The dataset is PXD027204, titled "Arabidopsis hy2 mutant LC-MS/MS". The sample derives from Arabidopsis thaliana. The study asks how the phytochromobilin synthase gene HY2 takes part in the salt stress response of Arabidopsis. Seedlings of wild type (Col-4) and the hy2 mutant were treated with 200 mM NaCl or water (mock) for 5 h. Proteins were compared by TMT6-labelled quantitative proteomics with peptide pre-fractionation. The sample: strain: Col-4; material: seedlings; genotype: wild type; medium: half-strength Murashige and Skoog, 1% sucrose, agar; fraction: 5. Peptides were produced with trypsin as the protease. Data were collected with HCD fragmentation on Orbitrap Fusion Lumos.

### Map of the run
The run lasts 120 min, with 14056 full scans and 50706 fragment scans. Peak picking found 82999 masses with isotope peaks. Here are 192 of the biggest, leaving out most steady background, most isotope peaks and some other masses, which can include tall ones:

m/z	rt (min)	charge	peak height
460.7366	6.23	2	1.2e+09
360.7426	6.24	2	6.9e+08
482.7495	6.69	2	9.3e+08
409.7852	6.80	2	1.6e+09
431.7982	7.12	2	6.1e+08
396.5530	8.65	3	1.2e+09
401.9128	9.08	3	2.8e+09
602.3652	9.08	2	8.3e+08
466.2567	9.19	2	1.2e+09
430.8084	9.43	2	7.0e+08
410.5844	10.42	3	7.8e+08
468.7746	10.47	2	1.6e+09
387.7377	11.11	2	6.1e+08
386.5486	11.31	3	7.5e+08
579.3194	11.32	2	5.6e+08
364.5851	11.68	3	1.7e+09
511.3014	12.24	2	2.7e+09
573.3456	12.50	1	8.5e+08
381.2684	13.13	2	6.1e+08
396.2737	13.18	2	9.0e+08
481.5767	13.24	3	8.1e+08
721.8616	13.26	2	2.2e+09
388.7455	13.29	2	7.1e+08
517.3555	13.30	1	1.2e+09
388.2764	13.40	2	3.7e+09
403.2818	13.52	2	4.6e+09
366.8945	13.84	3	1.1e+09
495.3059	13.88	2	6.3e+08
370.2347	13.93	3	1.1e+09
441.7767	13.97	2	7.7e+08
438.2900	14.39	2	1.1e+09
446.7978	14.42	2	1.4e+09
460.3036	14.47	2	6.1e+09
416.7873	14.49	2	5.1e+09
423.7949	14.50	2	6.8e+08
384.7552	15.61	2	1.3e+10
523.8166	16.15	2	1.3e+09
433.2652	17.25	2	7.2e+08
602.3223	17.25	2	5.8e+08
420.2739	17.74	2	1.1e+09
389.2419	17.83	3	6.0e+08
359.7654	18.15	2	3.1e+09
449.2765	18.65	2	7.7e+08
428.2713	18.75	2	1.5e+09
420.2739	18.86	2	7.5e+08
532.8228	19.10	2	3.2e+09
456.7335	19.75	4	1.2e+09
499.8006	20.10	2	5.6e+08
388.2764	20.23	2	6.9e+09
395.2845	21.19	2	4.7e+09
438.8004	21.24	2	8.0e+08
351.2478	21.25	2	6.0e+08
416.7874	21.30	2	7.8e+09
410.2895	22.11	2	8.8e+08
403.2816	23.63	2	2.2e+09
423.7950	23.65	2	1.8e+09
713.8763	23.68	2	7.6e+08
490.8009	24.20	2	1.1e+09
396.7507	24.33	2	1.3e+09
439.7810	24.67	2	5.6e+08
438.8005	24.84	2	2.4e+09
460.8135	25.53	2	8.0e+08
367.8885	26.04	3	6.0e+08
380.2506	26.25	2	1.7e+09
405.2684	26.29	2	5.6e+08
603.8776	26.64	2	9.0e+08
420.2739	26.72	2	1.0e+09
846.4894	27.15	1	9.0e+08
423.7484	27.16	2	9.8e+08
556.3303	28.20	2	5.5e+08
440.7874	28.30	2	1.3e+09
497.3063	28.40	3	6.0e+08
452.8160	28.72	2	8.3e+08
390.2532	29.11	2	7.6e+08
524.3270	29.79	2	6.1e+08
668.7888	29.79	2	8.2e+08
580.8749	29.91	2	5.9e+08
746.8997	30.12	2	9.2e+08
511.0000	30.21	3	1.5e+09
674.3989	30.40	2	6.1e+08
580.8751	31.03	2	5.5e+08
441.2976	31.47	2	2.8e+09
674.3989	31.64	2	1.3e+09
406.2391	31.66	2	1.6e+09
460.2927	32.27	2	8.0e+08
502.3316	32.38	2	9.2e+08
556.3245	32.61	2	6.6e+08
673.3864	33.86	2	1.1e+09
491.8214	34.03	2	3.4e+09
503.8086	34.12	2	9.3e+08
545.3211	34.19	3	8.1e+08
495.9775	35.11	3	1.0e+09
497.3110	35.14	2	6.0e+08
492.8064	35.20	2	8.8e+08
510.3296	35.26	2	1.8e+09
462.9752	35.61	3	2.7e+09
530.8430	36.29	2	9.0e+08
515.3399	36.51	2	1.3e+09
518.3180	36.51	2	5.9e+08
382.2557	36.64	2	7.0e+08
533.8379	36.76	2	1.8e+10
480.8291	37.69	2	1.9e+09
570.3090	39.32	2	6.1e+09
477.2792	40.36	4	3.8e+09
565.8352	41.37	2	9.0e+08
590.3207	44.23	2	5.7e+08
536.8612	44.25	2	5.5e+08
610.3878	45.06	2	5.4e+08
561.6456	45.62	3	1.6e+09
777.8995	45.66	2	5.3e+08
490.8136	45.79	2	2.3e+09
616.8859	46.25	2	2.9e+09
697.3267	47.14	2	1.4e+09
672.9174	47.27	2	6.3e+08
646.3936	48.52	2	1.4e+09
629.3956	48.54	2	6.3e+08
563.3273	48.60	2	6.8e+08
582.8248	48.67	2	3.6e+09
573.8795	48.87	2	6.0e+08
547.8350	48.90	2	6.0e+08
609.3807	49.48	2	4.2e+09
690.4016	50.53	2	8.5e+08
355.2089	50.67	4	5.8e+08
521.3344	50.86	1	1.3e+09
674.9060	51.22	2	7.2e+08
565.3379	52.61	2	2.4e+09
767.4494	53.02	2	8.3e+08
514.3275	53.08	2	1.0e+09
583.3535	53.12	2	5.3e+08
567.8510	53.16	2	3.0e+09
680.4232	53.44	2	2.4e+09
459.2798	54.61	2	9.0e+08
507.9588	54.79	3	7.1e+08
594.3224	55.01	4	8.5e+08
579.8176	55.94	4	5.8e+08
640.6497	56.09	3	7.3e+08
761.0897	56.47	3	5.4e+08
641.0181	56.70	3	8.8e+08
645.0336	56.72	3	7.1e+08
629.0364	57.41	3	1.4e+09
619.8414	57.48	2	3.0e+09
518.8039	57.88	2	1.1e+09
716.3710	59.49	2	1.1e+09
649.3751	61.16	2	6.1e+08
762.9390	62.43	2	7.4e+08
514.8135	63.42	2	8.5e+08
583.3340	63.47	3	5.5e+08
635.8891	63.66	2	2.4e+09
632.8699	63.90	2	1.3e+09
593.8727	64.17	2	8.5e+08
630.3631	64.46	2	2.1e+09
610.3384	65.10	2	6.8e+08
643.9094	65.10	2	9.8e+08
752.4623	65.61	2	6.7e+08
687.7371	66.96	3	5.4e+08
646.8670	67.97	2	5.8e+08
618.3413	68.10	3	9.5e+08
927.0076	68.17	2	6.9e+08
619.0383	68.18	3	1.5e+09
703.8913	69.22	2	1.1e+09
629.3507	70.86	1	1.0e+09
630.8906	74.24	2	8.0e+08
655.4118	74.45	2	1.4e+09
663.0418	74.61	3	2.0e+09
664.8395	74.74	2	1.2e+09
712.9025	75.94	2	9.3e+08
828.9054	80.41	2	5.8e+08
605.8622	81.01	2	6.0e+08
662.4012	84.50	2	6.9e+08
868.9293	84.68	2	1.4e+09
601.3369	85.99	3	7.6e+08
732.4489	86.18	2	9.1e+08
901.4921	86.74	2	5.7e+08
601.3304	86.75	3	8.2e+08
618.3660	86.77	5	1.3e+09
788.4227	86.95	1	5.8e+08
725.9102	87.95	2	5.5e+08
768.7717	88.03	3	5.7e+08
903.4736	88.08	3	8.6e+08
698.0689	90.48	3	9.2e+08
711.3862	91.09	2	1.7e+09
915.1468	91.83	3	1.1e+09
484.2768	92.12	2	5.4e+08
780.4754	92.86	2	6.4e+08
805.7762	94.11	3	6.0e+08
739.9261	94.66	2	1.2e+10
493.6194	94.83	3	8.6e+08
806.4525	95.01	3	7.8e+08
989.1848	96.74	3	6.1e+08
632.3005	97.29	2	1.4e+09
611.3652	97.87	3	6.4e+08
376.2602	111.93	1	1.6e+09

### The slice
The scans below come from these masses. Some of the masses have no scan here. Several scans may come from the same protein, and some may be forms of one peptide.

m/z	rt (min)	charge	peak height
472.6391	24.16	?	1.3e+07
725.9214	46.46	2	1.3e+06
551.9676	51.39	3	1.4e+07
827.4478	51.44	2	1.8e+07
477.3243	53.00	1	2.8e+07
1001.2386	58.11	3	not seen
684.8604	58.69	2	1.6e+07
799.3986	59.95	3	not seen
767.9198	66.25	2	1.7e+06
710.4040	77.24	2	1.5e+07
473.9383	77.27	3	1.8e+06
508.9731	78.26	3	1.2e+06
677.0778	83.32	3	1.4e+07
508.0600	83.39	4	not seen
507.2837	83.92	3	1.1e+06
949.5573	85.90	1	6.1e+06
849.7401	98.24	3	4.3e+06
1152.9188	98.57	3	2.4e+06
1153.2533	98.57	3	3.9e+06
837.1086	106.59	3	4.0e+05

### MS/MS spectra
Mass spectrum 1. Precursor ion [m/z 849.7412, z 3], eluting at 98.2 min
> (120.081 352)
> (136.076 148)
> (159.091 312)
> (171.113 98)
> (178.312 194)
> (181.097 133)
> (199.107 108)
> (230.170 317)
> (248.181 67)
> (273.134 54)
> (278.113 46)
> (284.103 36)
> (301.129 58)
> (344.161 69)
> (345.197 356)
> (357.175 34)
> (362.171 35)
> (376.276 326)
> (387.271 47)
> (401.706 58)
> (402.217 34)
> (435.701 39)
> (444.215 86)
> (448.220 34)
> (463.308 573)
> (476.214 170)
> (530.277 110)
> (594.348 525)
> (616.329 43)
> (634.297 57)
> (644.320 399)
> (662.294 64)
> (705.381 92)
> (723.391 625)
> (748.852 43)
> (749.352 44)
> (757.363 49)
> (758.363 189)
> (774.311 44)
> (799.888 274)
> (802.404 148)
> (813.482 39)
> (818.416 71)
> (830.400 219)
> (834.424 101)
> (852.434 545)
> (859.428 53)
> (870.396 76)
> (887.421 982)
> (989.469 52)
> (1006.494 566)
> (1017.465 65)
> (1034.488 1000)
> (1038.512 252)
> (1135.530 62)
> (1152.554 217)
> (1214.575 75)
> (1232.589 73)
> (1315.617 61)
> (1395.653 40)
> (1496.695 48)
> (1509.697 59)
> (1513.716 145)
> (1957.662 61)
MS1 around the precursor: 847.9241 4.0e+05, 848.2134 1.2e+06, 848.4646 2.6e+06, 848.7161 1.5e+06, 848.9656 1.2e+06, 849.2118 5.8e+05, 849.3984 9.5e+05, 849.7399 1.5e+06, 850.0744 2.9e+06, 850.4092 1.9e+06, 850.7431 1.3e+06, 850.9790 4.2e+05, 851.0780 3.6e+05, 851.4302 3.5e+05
Best match: (+229.16)-N(+0.98)GQNWGFPTYNWEEMSK(+229.16)
Est. probability: 99%
Source protein: 4-alpha-glucanotransferase DPE2 (DPE2, Q8RXD9)
Peaks accounted for: immonium F = 120.081, immonium Y = 136.076, immonium W = 159.091, internal PT-CO = 171.113, internal PT-H2O = 181.097, internal PT = 199.107, cleaved tag = 230.170, internal NW-CO = 273.134, internal YN = 278.113, internal NW = 301.129, internal PTY-H2O = 344.161, b1 = 345.197, internal PTY = 362.171, y1 = 376.276, b2 = 402.217, y2 = 463.308, internal PTYN = 476.214, b3 = 530.277, y3 = 594.348, a4 = 616.329, b4 = 644.320, internal PTYNW = 662.294, y4-H2O = 705.381, y4 = 723.391, y10-NH3^2 = 748.852, y10-NH3^2+i = 749.352, y10^2 = 757.363, a5 = 802.404, b5 = 830.400, y5-H2O = 834.424, y5 = 852.434, a6 = 859.428, b6-NH3 = 870.396, b6 = 887.421, a7 = 1006.494, b7-NH3 = 1017.465, b7 = 1034.488, y6 = 1038.512, y7-NH3 = 1135.530, y7 = 1152.554, b9-H2O = 1214.575, b9 = 1232.589, y8 = 1315.617, b10 = 1395.653, y10-NH3 = 1496.695, b11 = 1509.697, y10 = 1513.716

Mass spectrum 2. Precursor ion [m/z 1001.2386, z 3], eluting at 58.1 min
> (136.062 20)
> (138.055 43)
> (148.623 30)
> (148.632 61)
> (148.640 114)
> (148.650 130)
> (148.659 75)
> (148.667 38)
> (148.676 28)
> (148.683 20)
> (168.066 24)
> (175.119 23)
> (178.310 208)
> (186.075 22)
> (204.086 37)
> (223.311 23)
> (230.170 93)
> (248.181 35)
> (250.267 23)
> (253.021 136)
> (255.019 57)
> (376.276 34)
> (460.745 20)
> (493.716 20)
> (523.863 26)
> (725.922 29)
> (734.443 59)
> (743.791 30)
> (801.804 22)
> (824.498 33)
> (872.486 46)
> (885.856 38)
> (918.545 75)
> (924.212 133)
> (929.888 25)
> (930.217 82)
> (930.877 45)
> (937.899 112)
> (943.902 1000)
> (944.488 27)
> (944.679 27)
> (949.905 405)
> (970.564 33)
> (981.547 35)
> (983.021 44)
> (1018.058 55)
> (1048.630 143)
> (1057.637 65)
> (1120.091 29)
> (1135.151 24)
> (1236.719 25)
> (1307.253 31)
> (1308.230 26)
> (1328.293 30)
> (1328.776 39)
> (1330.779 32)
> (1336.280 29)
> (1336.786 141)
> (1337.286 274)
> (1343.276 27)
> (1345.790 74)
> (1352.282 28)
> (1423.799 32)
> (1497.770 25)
Best match: no peptide assigned

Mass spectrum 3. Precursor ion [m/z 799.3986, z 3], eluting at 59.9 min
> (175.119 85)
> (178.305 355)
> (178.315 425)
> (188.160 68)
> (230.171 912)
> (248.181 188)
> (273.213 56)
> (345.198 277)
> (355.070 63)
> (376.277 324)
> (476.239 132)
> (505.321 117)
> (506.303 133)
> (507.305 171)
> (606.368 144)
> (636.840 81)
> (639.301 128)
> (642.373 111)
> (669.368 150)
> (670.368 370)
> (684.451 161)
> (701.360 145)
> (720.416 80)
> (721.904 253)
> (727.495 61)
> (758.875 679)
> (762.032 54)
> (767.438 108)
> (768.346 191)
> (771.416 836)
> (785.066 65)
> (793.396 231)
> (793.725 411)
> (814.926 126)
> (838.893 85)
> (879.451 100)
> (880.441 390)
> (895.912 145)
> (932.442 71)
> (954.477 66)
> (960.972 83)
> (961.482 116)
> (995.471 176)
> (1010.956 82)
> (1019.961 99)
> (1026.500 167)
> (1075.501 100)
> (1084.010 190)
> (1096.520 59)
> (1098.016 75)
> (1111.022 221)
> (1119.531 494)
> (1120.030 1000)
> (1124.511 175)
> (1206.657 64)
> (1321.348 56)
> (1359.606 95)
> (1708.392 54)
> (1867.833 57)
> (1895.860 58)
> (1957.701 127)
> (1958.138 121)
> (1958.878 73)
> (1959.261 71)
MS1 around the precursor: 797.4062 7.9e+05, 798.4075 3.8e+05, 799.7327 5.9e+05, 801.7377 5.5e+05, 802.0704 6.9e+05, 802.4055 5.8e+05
Best match: (+229.16)-DMYEFK(+229.16)EDC(+57.02)NTEK(+229.16)
Est. probability: 99%
Source protein: 4-alpha-glucanotransferase DPE2 (DPE2, Q8RXD9)
Peaks accounted for: cleaved tag = 230.171, b1 = 345.198, y1 = 376.277, b2 = 476.239, y2 = 505.321, y3 = 606.368, b6^2 = 636.840, b3 = 639.301, b7^2 = 701.360, y4 = 720.416, b8^2 = 758.875, b4 = 768.346, prec-H2O^3 = 793.396, prec-NH3^3 = 793.725, y9^2 = 814.926, b9^2 = 838.893, y10^2 = 879.451, y5 = 880.441, b10^2 = 895.912, y11^2 = 960.972, y11^2+i = 961.482, y6 = 995.471, b12^2 = 1010.956, y12^2 = 1026.500, y7 = 1124.511

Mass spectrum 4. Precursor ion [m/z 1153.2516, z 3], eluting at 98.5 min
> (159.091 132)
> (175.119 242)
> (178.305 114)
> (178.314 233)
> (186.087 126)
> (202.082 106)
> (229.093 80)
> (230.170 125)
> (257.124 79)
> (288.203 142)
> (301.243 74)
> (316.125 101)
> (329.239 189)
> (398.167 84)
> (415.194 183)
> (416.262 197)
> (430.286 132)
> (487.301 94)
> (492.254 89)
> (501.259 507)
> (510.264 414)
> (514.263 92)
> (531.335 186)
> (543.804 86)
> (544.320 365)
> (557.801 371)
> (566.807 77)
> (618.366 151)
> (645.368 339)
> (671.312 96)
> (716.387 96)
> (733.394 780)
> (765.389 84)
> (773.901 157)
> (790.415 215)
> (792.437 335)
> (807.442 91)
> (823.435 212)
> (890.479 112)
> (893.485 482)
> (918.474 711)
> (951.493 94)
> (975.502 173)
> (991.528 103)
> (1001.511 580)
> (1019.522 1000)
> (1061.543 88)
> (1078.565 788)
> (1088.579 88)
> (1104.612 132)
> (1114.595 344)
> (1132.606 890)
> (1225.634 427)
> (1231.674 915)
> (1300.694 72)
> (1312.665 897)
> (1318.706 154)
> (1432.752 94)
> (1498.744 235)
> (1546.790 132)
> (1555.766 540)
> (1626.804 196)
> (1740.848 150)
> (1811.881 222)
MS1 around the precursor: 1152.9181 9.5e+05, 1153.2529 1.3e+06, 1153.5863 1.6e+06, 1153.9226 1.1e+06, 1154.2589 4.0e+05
Best match: (+229.16)-VTTSDGQTIVSNNVANAGWSFGQTFTGAQLR isolated at M+1
Est. probability: 99%
Source protein: Expansin-A1 (EXPA1, Q9C554)
Peaks accounted for: immonium W = 159.091, y1 = 175.119, internal GQ = 186.087, internal SN = 202.082, internal NN = 229.093, cleaved tag = 230.170, internal ANA = 257.124, y2 = 288.203, a1 = 301.243, internal SNN = 316.125, b1 = 329.239, internal VSNN = 415.194, y3 = 416.262, b2 = 430.286, y4 = 487.301, b3 = 531.335, y5 = 544.320, b4 = 618.366, y6 = 645.368, b5 = 733.394, b6 = 790.415, y7 = 792.437, a7 = 890.479, y8 = 893.485, b7 = 918.474, a8 = 991.528, b8-H2O = 1001.511, b8 = 1019.522, y10-NH3 = 1061.543, y10 = 1078.565, a9 = 1104.612, b9-H2O = 1114.595, b9 = 1132.606, y11 = 1225.634, b10 = 1231.674, b11-H2O = 1300.694, y12 = 1312.665, b11 = 1318.706, b12 = 1432.752, y13 = 1498.744, b13 = 1546.790, y14 = 1555.766, y15 = 1626.804, y16 = 1740.848, y17 = 1811.881

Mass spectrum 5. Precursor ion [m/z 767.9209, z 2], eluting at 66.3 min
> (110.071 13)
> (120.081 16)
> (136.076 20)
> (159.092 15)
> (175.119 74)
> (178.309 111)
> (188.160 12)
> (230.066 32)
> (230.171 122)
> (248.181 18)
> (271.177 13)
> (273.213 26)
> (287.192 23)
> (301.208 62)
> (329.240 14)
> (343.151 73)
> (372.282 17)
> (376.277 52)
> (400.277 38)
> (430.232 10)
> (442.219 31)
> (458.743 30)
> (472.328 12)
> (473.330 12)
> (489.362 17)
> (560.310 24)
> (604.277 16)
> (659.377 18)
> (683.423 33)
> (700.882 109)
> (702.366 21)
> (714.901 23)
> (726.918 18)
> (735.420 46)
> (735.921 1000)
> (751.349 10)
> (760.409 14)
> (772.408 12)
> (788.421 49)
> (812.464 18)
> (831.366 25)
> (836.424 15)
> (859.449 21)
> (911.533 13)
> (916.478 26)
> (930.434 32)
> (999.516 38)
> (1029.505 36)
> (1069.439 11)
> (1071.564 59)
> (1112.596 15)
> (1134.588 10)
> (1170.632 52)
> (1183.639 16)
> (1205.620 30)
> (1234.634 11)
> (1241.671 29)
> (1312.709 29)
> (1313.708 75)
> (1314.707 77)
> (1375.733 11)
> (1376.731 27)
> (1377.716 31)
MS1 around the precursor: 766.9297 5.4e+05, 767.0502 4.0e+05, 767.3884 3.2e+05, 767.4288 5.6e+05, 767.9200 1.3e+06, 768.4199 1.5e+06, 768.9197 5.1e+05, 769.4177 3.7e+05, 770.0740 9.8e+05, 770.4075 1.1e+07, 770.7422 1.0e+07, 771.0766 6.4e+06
Best match: (+229.16)-AVC(+57.02)VEAGM(+15.99)LALR
Est. probability: 90%
Source protein: 26S proteasome regulatory subunit 6A homolog A (RPT5A, Q9SEI2) (or a close relative)
Peaks accounted for: y1 = 175.119, cleaved tag = 230.171, y2-NH3 = 271.177, a1 = 273.213, b1 = 301.208, a2 = 372.282, b2 = 400.277, y4 = 472.328, b3 = 560.310, b4 = 659.377, y7-CH4SO = 683.423, prec-CH4SO^2 = 735.921, b5 = 788.421, y8-CH4SO = 812.464, b6 = 859.449, y9-CH4SO = 911.533, b7 = 916.478, b8-CH4SO = 999.516, y10-CH4SO = 1071.564, b9-CH4SO = 1112.596, y11-CH4SO = 1170.632, b10-CH4SO = 1183.639, y11 = 1234.634

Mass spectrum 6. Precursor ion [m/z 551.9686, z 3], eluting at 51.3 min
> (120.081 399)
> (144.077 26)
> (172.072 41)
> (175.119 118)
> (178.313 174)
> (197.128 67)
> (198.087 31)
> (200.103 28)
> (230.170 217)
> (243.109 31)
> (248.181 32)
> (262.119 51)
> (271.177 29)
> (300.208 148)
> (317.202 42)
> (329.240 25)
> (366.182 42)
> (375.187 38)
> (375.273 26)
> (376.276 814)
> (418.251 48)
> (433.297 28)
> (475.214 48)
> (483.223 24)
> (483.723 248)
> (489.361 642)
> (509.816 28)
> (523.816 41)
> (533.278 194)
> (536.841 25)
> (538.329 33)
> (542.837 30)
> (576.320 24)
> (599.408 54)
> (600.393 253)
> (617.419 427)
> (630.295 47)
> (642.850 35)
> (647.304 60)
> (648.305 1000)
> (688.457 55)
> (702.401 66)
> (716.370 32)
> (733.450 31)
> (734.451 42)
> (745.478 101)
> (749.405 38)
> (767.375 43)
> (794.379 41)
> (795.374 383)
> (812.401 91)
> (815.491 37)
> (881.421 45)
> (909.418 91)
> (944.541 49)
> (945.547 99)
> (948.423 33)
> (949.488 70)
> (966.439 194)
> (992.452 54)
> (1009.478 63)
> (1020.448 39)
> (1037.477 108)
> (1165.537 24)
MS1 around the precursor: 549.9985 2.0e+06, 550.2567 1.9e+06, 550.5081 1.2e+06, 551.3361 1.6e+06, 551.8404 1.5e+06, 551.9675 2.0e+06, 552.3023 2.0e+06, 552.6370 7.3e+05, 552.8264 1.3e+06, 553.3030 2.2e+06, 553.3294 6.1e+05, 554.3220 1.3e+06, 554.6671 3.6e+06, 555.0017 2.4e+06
Best match: (+229.16)-STDDFNGAQLK(+229.16)
Est. probability: 99%
Source protein: 26S proteasome regulatory subunit 6A homolog A (RPT5A, Q9SEI2) (or a close relative)
Peaks accounted for: immonium F = 120.081, internal NG-CO = 144.077, internal NG = 172.072, internal AQ = 200.103, cleaved tag = 230.170, internal NGA = 243.109, internal FN = 262.119, b1 = 317.202, y1 = 376.276, b2 = 418.251, y2 = 489.361, b3 = 533.278, y3-H2O = 599.408, y3-NH3 = 600.393, y3 = 617.419, b4-H2O = 630.295, b4 = 648.305, y4 = 688.457, y5 = 745.478, a5 = 767.375, b5 = 795.374, a6 = 881.421, b6 = 909.418, b7-H2O = 948.423, b7 = 966.439, a8 = 1009.478, b8-NH3 = 1020.448, b8 = 1037.477, b9 = 1165.537

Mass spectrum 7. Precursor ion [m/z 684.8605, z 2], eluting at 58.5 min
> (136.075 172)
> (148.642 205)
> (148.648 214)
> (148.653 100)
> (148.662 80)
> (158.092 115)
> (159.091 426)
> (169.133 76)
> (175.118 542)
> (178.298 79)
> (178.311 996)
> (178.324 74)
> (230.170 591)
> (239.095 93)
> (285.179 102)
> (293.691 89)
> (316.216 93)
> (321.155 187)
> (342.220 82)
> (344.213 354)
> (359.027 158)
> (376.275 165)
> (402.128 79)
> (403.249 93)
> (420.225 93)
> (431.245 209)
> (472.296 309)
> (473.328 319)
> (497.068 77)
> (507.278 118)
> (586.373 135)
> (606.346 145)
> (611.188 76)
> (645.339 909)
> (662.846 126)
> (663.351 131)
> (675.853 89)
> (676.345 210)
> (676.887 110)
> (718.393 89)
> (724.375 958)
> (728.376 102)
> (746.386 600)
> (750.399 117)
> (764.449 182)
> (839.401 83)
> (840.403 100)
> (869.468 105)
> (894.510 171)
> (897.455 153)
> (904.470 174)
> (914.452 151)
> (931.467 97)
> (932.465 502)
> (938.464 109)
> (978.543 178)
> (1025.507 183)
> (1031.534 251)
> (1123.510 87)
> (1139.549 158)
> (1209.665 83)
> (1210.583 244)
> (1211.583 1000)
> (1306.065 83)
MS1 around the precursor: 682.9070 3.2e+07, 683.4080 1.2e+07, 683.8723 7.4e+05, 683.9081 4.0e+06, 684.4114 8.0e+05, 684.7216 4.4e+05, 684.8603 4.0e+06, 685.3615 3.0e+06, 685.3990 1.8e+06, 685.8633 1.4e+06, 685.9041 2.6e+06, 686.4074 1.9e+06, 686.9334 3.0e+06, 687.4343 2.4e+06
Best match: (+229.16)-NSVDTWVYR
Est. probability: 99%
Source protein: 4-alpha-glucanotransferase DPE2 (DPE2, Q8RXD9)
Peaks accounted for: immonium Y = 136.075, y1-NH3 = 158.092, immonium W = 159.091, y1 = 175.118, cleaved tag = 230.170, a1 = 316.216, y2-NH3 = 321.155, b1 = 344.213, a2 = 403.249, y3-NH3 = 420.225, b2 = 431.245, b4 = 645.339, prec-H2O^2 = 675.853, prec-NH3^2 = 676.345, a5 = 718.393, y5 = 724.375, b5-H2O = 728.376, b5 = 746.386, y6 = 839.401, a6 = 904.470, b6-H2O = 914.452, b6 = 932.465, y7 = 938.464, y8 = 1025.507, b7 = 1031.534

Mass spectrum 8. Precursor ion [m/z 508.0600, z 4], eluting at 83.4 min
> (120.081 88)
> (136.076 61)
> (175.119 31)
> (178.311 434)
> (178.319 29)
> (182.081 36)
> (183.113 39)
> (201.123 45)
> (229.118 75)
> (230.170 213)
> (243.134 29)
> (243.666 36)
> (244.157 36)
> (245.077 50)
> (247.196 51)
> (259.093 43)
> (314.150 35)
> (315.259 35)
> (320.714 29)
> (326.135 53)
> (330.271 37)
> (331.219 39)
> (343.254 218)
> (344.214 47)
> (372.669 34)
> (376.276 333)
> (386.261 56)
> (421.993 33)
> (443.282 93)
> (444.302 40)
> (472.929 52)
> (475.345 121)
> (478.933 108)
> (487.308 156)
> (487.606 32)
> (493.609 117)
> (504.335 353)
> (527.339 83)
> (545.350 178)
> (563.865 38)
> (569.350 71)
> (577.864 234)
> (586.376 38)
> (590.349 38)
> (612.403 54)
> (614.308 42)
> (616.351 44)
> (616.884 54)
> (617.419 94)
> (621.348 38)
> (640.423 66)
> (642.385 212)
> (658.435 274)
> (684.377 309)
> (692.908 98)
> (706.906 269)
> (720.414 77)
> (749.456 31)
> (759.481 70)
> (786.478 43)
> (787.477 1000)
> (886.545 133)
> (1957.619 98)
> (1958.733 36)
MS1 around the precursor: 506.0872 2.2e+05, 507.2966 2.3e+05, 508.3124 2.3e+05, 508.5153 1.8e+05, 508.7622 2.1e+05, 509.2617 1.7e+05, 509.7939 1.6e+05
Best match: (+229.16)-LPEDIK(+229.16)EEIQK(+229.16)
Est. probability: 99%
Source protein: 4-alpha-glucanotransferase DPE2 (DPE2, Q8RXD9)
Peaks accounted for: cleaved tag = 230.170, y2-NH3^2 = 244.157, a1 = 315.259, b1 = 343.254, y1 = 376.276, y2-NH3 = 487.308, y2 = 504.335, b3 = 569.350, b6^2 = 577.864, internal DIK(+229.16) = 586.376, internal K(+229.16)EE = 616.351, y6^2 = 616.884, y3 = 617.419, b7^2 = 642.385, b4 = 684.377, b8^2 = 706.906

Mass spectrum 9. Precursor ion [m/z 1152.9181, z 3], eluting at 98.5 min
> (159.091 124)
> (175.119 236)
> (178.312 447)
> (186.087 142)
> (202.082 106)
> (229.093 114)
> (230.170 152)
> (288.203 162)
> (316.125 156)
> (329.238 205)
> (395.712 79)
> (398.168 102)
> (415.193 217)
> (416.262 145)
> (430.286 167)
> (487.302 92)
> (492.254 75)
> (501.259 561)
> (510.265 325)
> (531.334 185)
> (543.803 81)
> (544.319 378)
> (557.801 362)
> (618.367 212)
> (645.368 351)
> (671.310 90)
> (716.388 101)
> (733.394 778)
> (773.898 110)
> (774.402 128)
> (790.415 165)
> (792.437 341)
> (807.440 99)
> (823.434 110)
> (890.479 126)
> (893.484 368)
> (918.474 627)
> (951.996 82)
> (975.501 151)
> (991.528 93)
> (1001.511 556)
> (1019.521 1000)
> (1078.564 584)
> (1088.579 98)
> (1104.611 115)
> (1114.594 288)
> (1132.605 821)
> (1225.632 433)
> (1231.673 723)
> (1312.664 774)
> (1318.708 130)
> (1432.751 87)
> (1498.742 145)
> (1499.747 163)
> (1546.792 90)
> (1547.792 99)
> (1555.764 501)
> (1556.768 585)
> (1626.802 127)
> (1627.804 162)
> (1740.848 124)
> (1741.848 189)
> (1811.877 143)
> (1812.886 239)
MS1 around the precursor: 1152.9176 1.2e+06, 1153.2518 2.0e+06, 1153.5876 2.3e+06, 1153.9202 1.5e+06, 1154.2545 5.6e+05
Best match: (+229.16)-VTTSDGQTIVSNNVANAGWSFGQTFTGAQLR
Est. probability: 99%
Source protein: Expansin-A1 (EXPA1, Q9C554)
Peaks accounted for: immonium W = 159.091, y1 = 175.119, internal GQ = 186.087, internal SN = 202.082, internal NN = 229.093, cleaved tag = 230.170, y2 = 288.203, internal SNN = 316.125, b1 = 329.238, internal VSNN = 415.193, y3 = 416.262, b2 = 430.286, y4 = 487.302, b3 = 531.334, y5 = 544.319, b4 = 618.367, y6 = 645.368, b5 = 733.394, b6 = 790.415, y7 = 792.437, a7 = 890.479, y8 = 893.484, b7 = 918.474, a8 = 991.528, b8-H2O = 1001.511, b8 = 1019.521, y10 = 1078.564, a9 = 1104.611, b9-H2O = 1114.594, b9 = 1132.605, y11 = 1225.632, b10 = 1231.673, y12 = 1312.664, b11 = 1318.708, b12 = 1432.751, y13 = 1498.742, y13+i = 1499.747, b13 = 1546.792, b13+i = 1547.792, y14 = 1555.764, y14+i = 1556.768, y15 = 1626.802, y15+i = 1627.804, y16 = 1740.848, y16+i = 1741.848, y17 = 1811.877, y17+i = 1812.886

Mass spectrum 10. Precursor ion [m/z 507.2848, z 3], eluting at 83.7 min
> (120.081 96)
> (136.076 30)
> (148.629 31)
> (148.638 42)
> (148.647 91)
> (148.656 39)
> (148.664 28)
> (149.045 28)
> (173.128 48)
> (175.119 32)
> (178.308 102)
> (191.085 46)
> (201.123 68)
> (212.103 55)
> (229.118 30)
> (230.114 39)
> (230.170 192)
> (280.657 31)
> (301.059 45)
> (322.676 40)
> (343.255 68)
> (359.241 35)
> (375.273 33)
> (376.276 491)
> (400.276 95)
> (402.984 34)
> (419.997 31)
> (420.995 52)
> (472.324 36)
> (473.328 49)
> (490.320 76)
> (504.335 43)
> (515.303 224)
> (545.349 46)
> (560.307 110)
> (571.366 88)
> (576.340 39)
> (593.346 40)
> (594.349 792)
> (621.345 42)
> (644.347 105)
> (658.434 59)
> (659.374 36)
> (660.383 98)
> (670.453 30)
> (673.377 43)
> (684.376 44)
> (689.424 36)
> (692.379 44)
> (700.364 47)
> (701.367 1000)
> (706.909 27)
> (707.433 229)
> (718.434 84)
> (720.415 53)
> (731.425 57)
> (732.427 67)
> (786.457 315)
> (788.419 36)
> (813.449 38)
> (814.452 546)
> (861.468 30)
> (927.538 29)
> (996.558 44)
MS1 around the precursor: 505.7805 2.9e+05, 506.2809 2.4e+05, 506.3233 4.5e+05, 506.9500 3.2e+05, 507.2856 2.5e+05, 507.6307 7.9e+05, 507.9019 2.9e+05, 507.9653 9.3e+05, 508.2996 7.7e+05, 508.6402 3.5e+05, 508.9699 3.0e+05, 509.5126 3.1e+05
Best match: (+229.16)-AVC(+57.02)VEAGMLALR isolated at M+1
Est. probability: 85%
Could also be: (+229.16)-LGEDGLSGDAK(+229.16), 5%
Source protein: 26S proteasome regulatory subunit 6A homolog A (RPT5A, Q9SEI2) (or a close relative)
Fragments explained for the leading candidate: y1 = 175.119, cleaved tag = 230.170, y3 = 359.241, b2 = 400.276, y4 = 472.324, b3 = 560.307, b4 = 659.374, y6 = 660.383, y7 = 731.425, y7+i = 732.427, b5 = 788.419

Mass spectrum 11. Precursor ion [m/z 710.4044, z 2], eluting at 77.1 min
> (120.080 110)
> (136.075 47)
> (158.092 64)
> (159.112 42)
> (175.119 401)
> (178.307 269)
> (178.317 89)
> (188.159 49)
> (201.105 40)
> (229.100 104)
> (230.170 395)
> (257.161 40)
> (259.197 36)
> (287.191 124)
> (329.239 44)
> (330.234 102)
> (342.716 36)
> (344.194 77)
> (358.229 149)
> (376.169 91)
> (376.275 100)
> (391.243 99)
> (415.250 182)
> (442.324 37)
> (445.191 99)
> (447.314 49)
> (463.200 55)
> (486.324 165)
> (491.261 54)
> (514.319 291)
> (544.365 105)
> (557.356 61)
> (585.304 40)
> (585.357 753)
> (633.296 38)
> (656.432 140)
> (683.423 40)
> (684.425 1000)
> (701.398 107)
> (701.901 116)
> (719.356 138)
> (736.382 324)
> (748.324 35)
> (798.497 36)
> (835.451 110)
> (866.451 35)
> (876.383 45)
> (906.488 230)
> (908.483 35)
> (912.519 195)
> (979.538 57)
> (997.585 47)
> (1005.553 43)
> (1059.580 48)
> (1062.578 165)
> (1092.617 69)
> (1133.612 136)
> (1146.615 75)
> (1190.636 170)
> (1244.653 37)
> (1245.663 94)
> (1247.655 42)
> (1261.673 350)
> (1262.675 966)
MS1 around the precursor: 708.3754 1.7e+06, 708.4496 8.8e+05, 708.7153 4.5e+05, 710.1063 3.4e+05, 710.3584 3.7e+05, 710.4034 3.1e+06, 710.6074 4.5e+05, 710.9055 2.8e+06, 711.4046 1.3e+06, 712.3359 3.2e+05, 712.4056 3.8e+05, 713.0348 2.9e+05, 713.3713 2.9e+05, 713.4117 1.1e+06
Best match: (+229.16)-GAGVAVPMFSVR
Est. probability: 99%
Source protein: 4-alpha-glucanotransferase DPE2 (DPE2, Q8RXD9)
Peaks accounted for: immonium F = 120.080, y1-NH3 = 158.092, y1 = 175.119, internal PM-CO = 201.105, internal PM = 229.100, cleaved tag = 230.170, y2-NH3 = 257.161, a1 = 259.197, b1 = 287.191, a2 = 330.234, y3-NH3 = 344.194, b2 = 358.229, internal PMF = 376.169, b3 = 415.250, internal PMFS = 463.200, a4 = 486.324, y4-NH3 = 491.261, b4 = 514.319, b5 = 585.357, a6 = 656.432, b6 = 684.425, prec-H2O^2 = 701.398, prec-H2O^2+i = 701.901, y6-NH3 = 719.356, y6 = 736.382, y7 = 835.451, y8 = 906.488, b8 = 912.519, y9 = 1005.553, b9 = 1059.580, y10 = 1062.578, y11 = 1133.612, b10 = 1146.615

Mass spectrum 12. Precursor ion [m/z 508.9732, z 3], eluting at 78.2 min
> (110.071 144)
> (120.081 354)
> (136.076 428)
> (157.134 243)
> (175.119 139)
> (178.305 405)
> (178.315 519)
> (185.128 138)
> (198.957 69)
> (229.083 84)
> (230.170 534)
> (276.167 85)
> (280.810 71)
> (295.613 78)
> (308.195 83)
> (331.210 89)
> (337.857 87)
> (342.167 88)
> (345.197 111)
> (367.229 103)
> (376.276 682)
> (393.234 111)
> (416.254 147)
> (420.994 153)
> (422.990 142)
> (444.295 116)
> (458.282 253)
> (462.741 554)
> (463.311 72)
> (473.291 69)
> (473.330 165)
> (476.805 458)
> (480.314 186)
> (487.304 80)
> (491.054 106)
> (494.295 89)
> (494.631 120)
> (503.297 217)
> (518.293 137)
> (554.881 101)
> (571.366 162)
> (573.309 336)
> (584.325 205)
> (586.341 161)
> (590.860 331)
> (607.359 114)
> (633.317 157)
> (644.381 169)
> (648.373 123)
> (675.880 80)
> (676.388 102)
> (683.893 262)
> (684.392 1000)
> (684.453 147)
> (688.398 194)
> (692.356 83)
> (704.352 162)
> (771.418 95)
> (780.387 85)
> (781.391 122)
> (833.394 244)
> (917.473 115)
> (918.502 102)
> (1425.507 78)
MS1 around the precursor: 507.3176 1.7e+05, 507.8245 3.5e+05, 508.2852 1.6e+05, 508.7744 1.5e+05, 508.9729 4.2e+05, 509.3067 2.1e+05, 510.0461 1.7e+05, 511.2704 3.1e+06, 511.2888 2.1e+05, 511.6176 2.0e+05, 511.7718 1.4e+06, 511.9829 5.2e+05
Best match: no confident match

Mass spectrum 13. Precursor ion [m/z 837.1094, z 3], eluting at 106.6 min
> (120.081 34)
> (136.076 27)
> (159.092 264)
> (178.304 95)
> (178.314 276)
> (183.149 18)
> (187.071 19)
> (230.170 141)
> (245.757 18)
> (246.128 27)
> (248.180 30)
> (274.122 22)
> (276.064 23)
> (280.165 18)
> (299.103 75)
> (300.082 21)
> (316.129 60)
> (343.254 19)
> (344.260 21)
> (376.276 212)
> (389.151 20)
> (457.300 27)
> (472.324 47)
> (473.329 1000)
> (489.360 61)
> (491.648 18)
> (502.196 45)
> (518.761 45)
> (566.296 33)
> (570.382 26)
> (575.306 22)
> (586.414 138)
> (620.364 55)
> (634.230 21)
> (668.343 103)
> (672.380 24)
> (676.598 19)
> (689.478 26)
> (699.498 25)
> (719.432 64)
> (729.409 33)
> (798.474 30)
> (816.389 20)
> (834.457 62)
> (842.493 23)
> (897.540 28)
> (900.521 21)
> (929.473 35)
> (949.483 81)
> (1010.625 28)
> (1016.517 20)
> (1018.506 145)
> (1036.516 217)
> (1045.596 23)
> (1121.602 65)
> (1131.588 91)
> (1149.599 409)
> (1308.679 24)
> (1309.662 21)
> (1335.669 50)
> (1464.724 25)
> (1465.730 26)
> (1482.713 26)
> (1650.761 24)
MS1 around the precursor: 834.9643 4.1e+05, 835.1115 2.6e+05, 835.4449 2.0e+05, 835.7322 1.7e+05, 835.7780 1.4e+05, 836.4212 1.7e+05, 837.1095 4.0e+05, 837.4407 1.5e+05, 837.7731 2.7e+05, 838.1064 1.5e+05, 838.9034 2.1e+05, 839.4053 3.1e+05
Best match: (+229.16)-LNYVDDSIWEADC(+57.02)LIPK(+229.16)
Est. probability: 99%
Source protein: 4-alpha-glucanotransferase DPE2 (DPE2, Q8RXD9)
Peaks accounted for: immonium Y = 136.076, immonium W = 159.092, internal AD = 187.071, cleaved tag = 230.170, internal C(+57.02)L-CO = 246.128, internal C(+57.02)L = 274.122, internal DC(+57.02) = 276.064, internal WE = 316.129, b1 = 343.254, y1 = 376.276, internal DC(+57.02)L = 389.151, b2 = 457.300, y2 = 473.329, internal WEAD = 502.196, y3 = 586.414, b3 = 620.364, y4 = 699.498, b4 = 719.432, b5 = 834.457, b6 = 949.483, b7-H2O = 1018.506, b7 = 1036.516, y7 = 1045.596, a8 = 1121.602, b8-H2O = 1131.588, b8 = 1149.599, b9 = 1335.669, b10 = 1464.724, b10+i = 1465.730

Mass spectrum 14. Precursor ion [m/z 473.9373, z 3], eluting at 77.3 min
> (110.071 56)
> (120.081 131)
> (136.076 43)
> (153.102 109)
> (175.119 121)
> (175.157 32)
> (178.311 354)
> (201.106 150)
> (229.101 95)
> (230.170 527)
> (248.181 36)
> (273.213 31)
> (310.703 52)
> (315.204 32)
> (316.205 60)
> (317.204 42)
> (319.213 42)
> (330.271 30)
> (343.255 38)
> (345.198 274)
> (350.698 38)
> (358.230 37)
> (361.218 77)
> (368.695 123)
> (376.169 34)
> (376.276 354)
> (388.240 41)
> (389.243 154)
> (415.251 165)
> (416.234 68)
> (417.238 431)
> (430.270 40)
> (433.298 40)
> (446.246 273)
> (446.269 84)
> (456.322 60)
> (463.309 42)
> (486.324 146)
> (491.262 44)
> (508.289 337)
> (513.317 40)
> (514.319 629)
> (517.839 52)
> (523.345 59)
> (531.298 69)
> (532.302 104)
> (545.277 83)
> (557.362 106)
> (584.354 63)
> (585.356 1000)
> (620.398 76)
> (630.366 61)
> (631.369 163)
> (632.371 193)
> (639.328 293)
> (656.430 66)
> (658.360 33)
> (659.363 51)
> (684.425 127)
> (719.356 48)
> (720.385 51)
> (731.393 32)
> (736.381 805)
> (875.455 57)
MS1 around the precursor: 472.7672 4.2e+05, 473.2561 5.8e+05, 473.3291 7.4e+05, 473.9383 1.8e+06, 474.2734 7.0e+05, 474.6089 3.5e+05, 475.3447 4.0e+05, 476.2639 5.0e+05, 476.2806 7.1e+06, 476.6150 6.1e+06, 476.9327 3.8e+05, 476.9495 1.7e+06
The same neutral mass as scan 11, in a different charge state and at about the same time. Recurring here: that scan's b2, b3, b4, b5, b6, y1 and y6.
Best match: (+229.16)-GAGVAVPMFSVR
Est. probability: 99%
Source protein: 4-alpha-glucanotransferase DPE2 (DPE2, Q8RXD9)
Peaks accounted for: immonium F = 120.081, y1 = 175.119, internal PM-CO = 201.106, internal PM = 229.101, cleaved tag = 230.170, b2 = 358.230, y3 = 361.218, y6^2 = 368.695, internal PMF = 376.169, b3 = 415.251, a4 = 486.324, y4-NH3 = 491.262, y4 = 508.289, b4 = 514.319, a5 = 557.362, b5 = 585.356, y5 = 639.328, a6 = 656.430, b6 = 684.425, y6-NH3 = 719.356, y6 = 736.381

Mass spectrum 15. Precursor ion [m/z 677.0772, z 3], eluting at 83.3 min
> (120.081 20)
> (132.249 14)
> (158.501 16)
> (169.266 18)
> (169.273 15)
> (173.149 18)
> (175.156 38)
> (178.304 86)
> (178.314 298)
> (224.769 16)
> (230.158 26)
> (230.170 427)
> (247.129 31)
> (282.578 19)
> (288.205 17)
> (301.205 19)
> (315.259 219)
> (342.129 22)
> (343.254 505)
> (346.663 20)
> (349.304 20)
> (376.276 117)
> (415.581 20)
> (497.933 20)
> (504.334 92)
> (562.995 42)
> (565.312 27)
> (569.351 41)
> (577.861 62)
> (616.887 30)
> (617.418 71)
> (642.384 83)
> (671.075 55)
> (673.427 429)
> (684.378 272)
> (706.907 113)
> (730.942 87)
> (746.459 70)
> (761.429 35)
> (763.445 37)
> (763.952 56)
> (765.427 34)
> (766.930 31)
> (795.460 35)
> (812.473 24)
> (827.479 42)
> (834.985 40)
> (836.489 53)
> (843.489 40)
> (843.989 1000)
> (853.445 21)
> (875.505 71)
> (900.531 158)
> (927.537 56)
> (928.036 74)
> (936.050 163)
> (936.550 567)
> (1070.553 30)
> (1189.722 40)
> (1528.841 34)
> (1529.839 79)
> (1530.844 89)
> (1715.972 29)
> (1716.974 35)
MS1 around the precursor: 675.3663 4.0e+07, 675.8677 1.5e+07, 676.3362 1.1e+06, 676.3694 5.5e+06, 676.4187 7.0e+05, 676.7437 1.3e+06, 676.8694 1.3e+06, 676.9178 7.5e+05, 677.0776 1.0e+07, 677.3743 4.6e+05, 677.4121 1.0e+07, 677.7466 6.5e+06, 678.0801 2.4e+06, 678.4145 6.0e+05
Same neutral mass as scan 8, in a different charge state and at about the same time. The peaks in common include that scan's b4, b6^2, b7^2, b8^2, y1, y2, y3 and y6^2.
Best match: (+229.16)-LPEDIK(+229.16)EEIQK(+229.16)
Est. probability: 99%
Source protein: 4-alpha-glucanotransferase DPE2 (DPE2, Q8RXD9)
Peaks accounted for: cleaved tag = 230.170, a1 = 315.259, internal PED = 342.129, b1 = 343.254, y1 = 376.276, y2 = 504.334, y10^3 = 562.995, b3 = 569.351, b6^2 = 577.861, y6^2 = 616.887, y3 = 617.418, b7^2 = 642.384, prec-H2O^3 = 671.075, y7^2 = 673.427, b4 = 684.378, b8^2 = 706.907, y8^2 = 730.942, y4 = 746.459, b9^2 = 763.445, b9^2+i = 763.952, y9^2 = 795.460, internal PEDIK(+229.16) = 812.473, b10^2 = 827.479, y10-H2O^2 = 834.985, y10^2 = 843.989, y5 = 875.505

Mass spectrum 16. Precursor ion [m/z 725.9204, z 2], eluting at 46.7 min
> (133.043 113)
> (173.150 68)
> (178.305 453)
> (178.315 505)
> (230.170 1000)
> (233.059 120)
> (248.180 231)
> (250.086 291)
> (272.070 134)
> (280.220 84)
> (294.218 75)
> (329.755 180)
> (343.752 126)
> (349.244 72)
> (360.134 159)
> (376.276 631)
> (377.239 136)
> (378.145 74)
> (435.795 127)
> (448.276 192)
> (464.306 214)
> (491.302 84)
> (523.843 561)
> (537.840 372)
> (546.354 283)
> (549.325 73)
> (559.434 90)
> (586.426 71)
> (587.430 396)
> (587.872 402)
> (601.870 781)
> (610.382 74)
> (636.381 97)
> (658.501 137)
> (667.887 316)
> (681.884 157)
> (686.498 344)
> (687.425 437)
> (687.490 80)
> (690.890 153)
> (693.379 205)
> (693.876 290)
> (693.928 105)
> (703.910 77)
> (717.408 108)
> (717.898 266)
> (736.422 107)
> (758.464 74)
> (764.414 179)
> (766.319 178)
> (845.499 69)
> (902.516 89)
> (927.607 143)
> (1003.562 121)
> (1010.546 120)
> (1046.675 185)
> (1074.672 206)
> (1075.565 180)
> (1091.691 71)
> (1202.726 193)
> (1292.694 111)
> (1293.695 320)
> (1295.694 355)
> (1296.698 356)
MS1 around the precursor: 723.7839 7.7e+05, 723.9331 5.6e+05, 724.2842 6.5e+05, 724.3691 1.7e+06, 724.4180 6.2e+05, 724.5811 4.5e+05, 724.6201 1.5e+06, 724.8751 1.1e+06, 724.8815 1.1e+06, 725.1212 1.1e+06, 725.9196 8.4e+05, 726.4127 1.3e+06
Best match: (+229.16)-FATGSAPVDK(+229.16)
Est. probability: 99%
Source protein: Pre-rRNA-processing ESF1-like protein (At3g01160, Q9MAC6)
Peaks accounted for: cleaved tag = 230.170, a1 = 349.244, y1 = 376.276, b1 = 377.239, b2 = 448.276, y2 = 491.302, b3 = 549.325, y4 = 687.425, b5 = 693.379, prec-NH3^2 = 717.408, a6 = 736.422, y5 = 758.464, b6 = 764.414, y6 = 845.499, y7 = 902.516, y8 = 1003.562, b9 = 1075.565
Likely also present: (+229.16)-K(+229.16)VPSGFQC(+57.02)A (2+), giving y2 = 250.086, y3 = 378.145, b2 = 686.498, y7 = 766.319, b5 = 927.607, b6 = 1074.672, b7 = 1202.726

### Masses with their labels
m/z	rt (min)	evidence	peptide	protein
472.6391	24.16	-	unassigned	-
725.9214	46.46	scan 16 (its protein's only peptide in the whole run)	(+229.16)-FATGSAPVDK(+229.16)	Pre-rRNA-processing ESF1-like protein (Q9MAC6) (rests on one peptide)
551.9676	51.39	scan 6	(+229.16)-STDDFNGAQLK(+229.16)	RPT5A (or a close relative)
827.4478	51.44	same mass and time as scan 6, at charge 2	(+229.16)-STDDFNGAQLK(+229.16)	RPT5A (or a close relative)
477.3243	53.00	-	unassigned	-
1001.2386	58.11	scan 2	unassigned	-
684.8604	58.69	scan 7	(+229.16)-NSVDTWVYR	DPE2
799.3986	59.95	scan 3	(+229.16)-DMYEFK(+229.16)EDC(+57.02)NTEK(+229.16)	DPE2
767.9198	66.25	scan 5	(+229.16)-AVC(+57.02)VEAGM(+15.99)LALR	RPT5A (or a close relative)
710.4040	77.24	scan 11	(+229.16)-GAGVAVPMFSVR	DPE2
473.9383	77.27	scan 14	(+229.16)-GAGVAVPMFSVR	DPE2
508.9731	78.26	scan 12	unassigned	-
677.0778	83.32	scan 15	(+229.16)-LPEDIK(+229.16)EEIQK(+229.16)	DPE2
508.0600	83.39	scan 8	(+229.16)-LPEDIK(+229.16)EEIQK(+229.16)	DPE2
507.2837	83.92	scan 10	(+229.16)-AVC(+57.02)VEAGMLALR isolated at M+1	RPT5A (or a close relative)
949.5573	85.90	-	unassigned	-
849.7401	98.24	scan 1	(+229.16)-N(+0.98)GQNWGFPTYNWEEMSK(+229.16)	DPE2
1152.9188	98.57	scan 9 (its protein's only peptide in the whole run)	(+229.16)-VTTSDGQTIVSNNVANAGWSFGQTFTGAQLR	EXPA1 (rests on one peptide)
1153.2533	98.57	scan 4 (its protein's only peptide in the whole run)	(+229.16)-VTTSDGQTIVSNNVANAGWSFGQTFTGAQLR isolated at M+1	EXPA1 (rests on one peptide)
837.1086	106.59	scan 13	(+229.16)-LNYVDDSIWEADC(+57.02)LIPK(+229.16)	DPE2

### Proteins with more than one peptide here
- Scans 1, 3, 7, 8, 11, 13, 14 and 15: 6 peptides of 4-alpha-glucanotransferase DPE2 (DPE2, Q8RXD9). These scans cover residues 200-216, 270-281, 351-361, 497-505, 524-540 and 640-652 of its 955 residues.
- Scans 5, 6 and 10: 2 peptides of 26S proteasome regulatory subunit 6A homolog A (RPT5A, Q9SEI2). These scans cover residues 372-394 of its 424 residues. Each could also come from a close relative.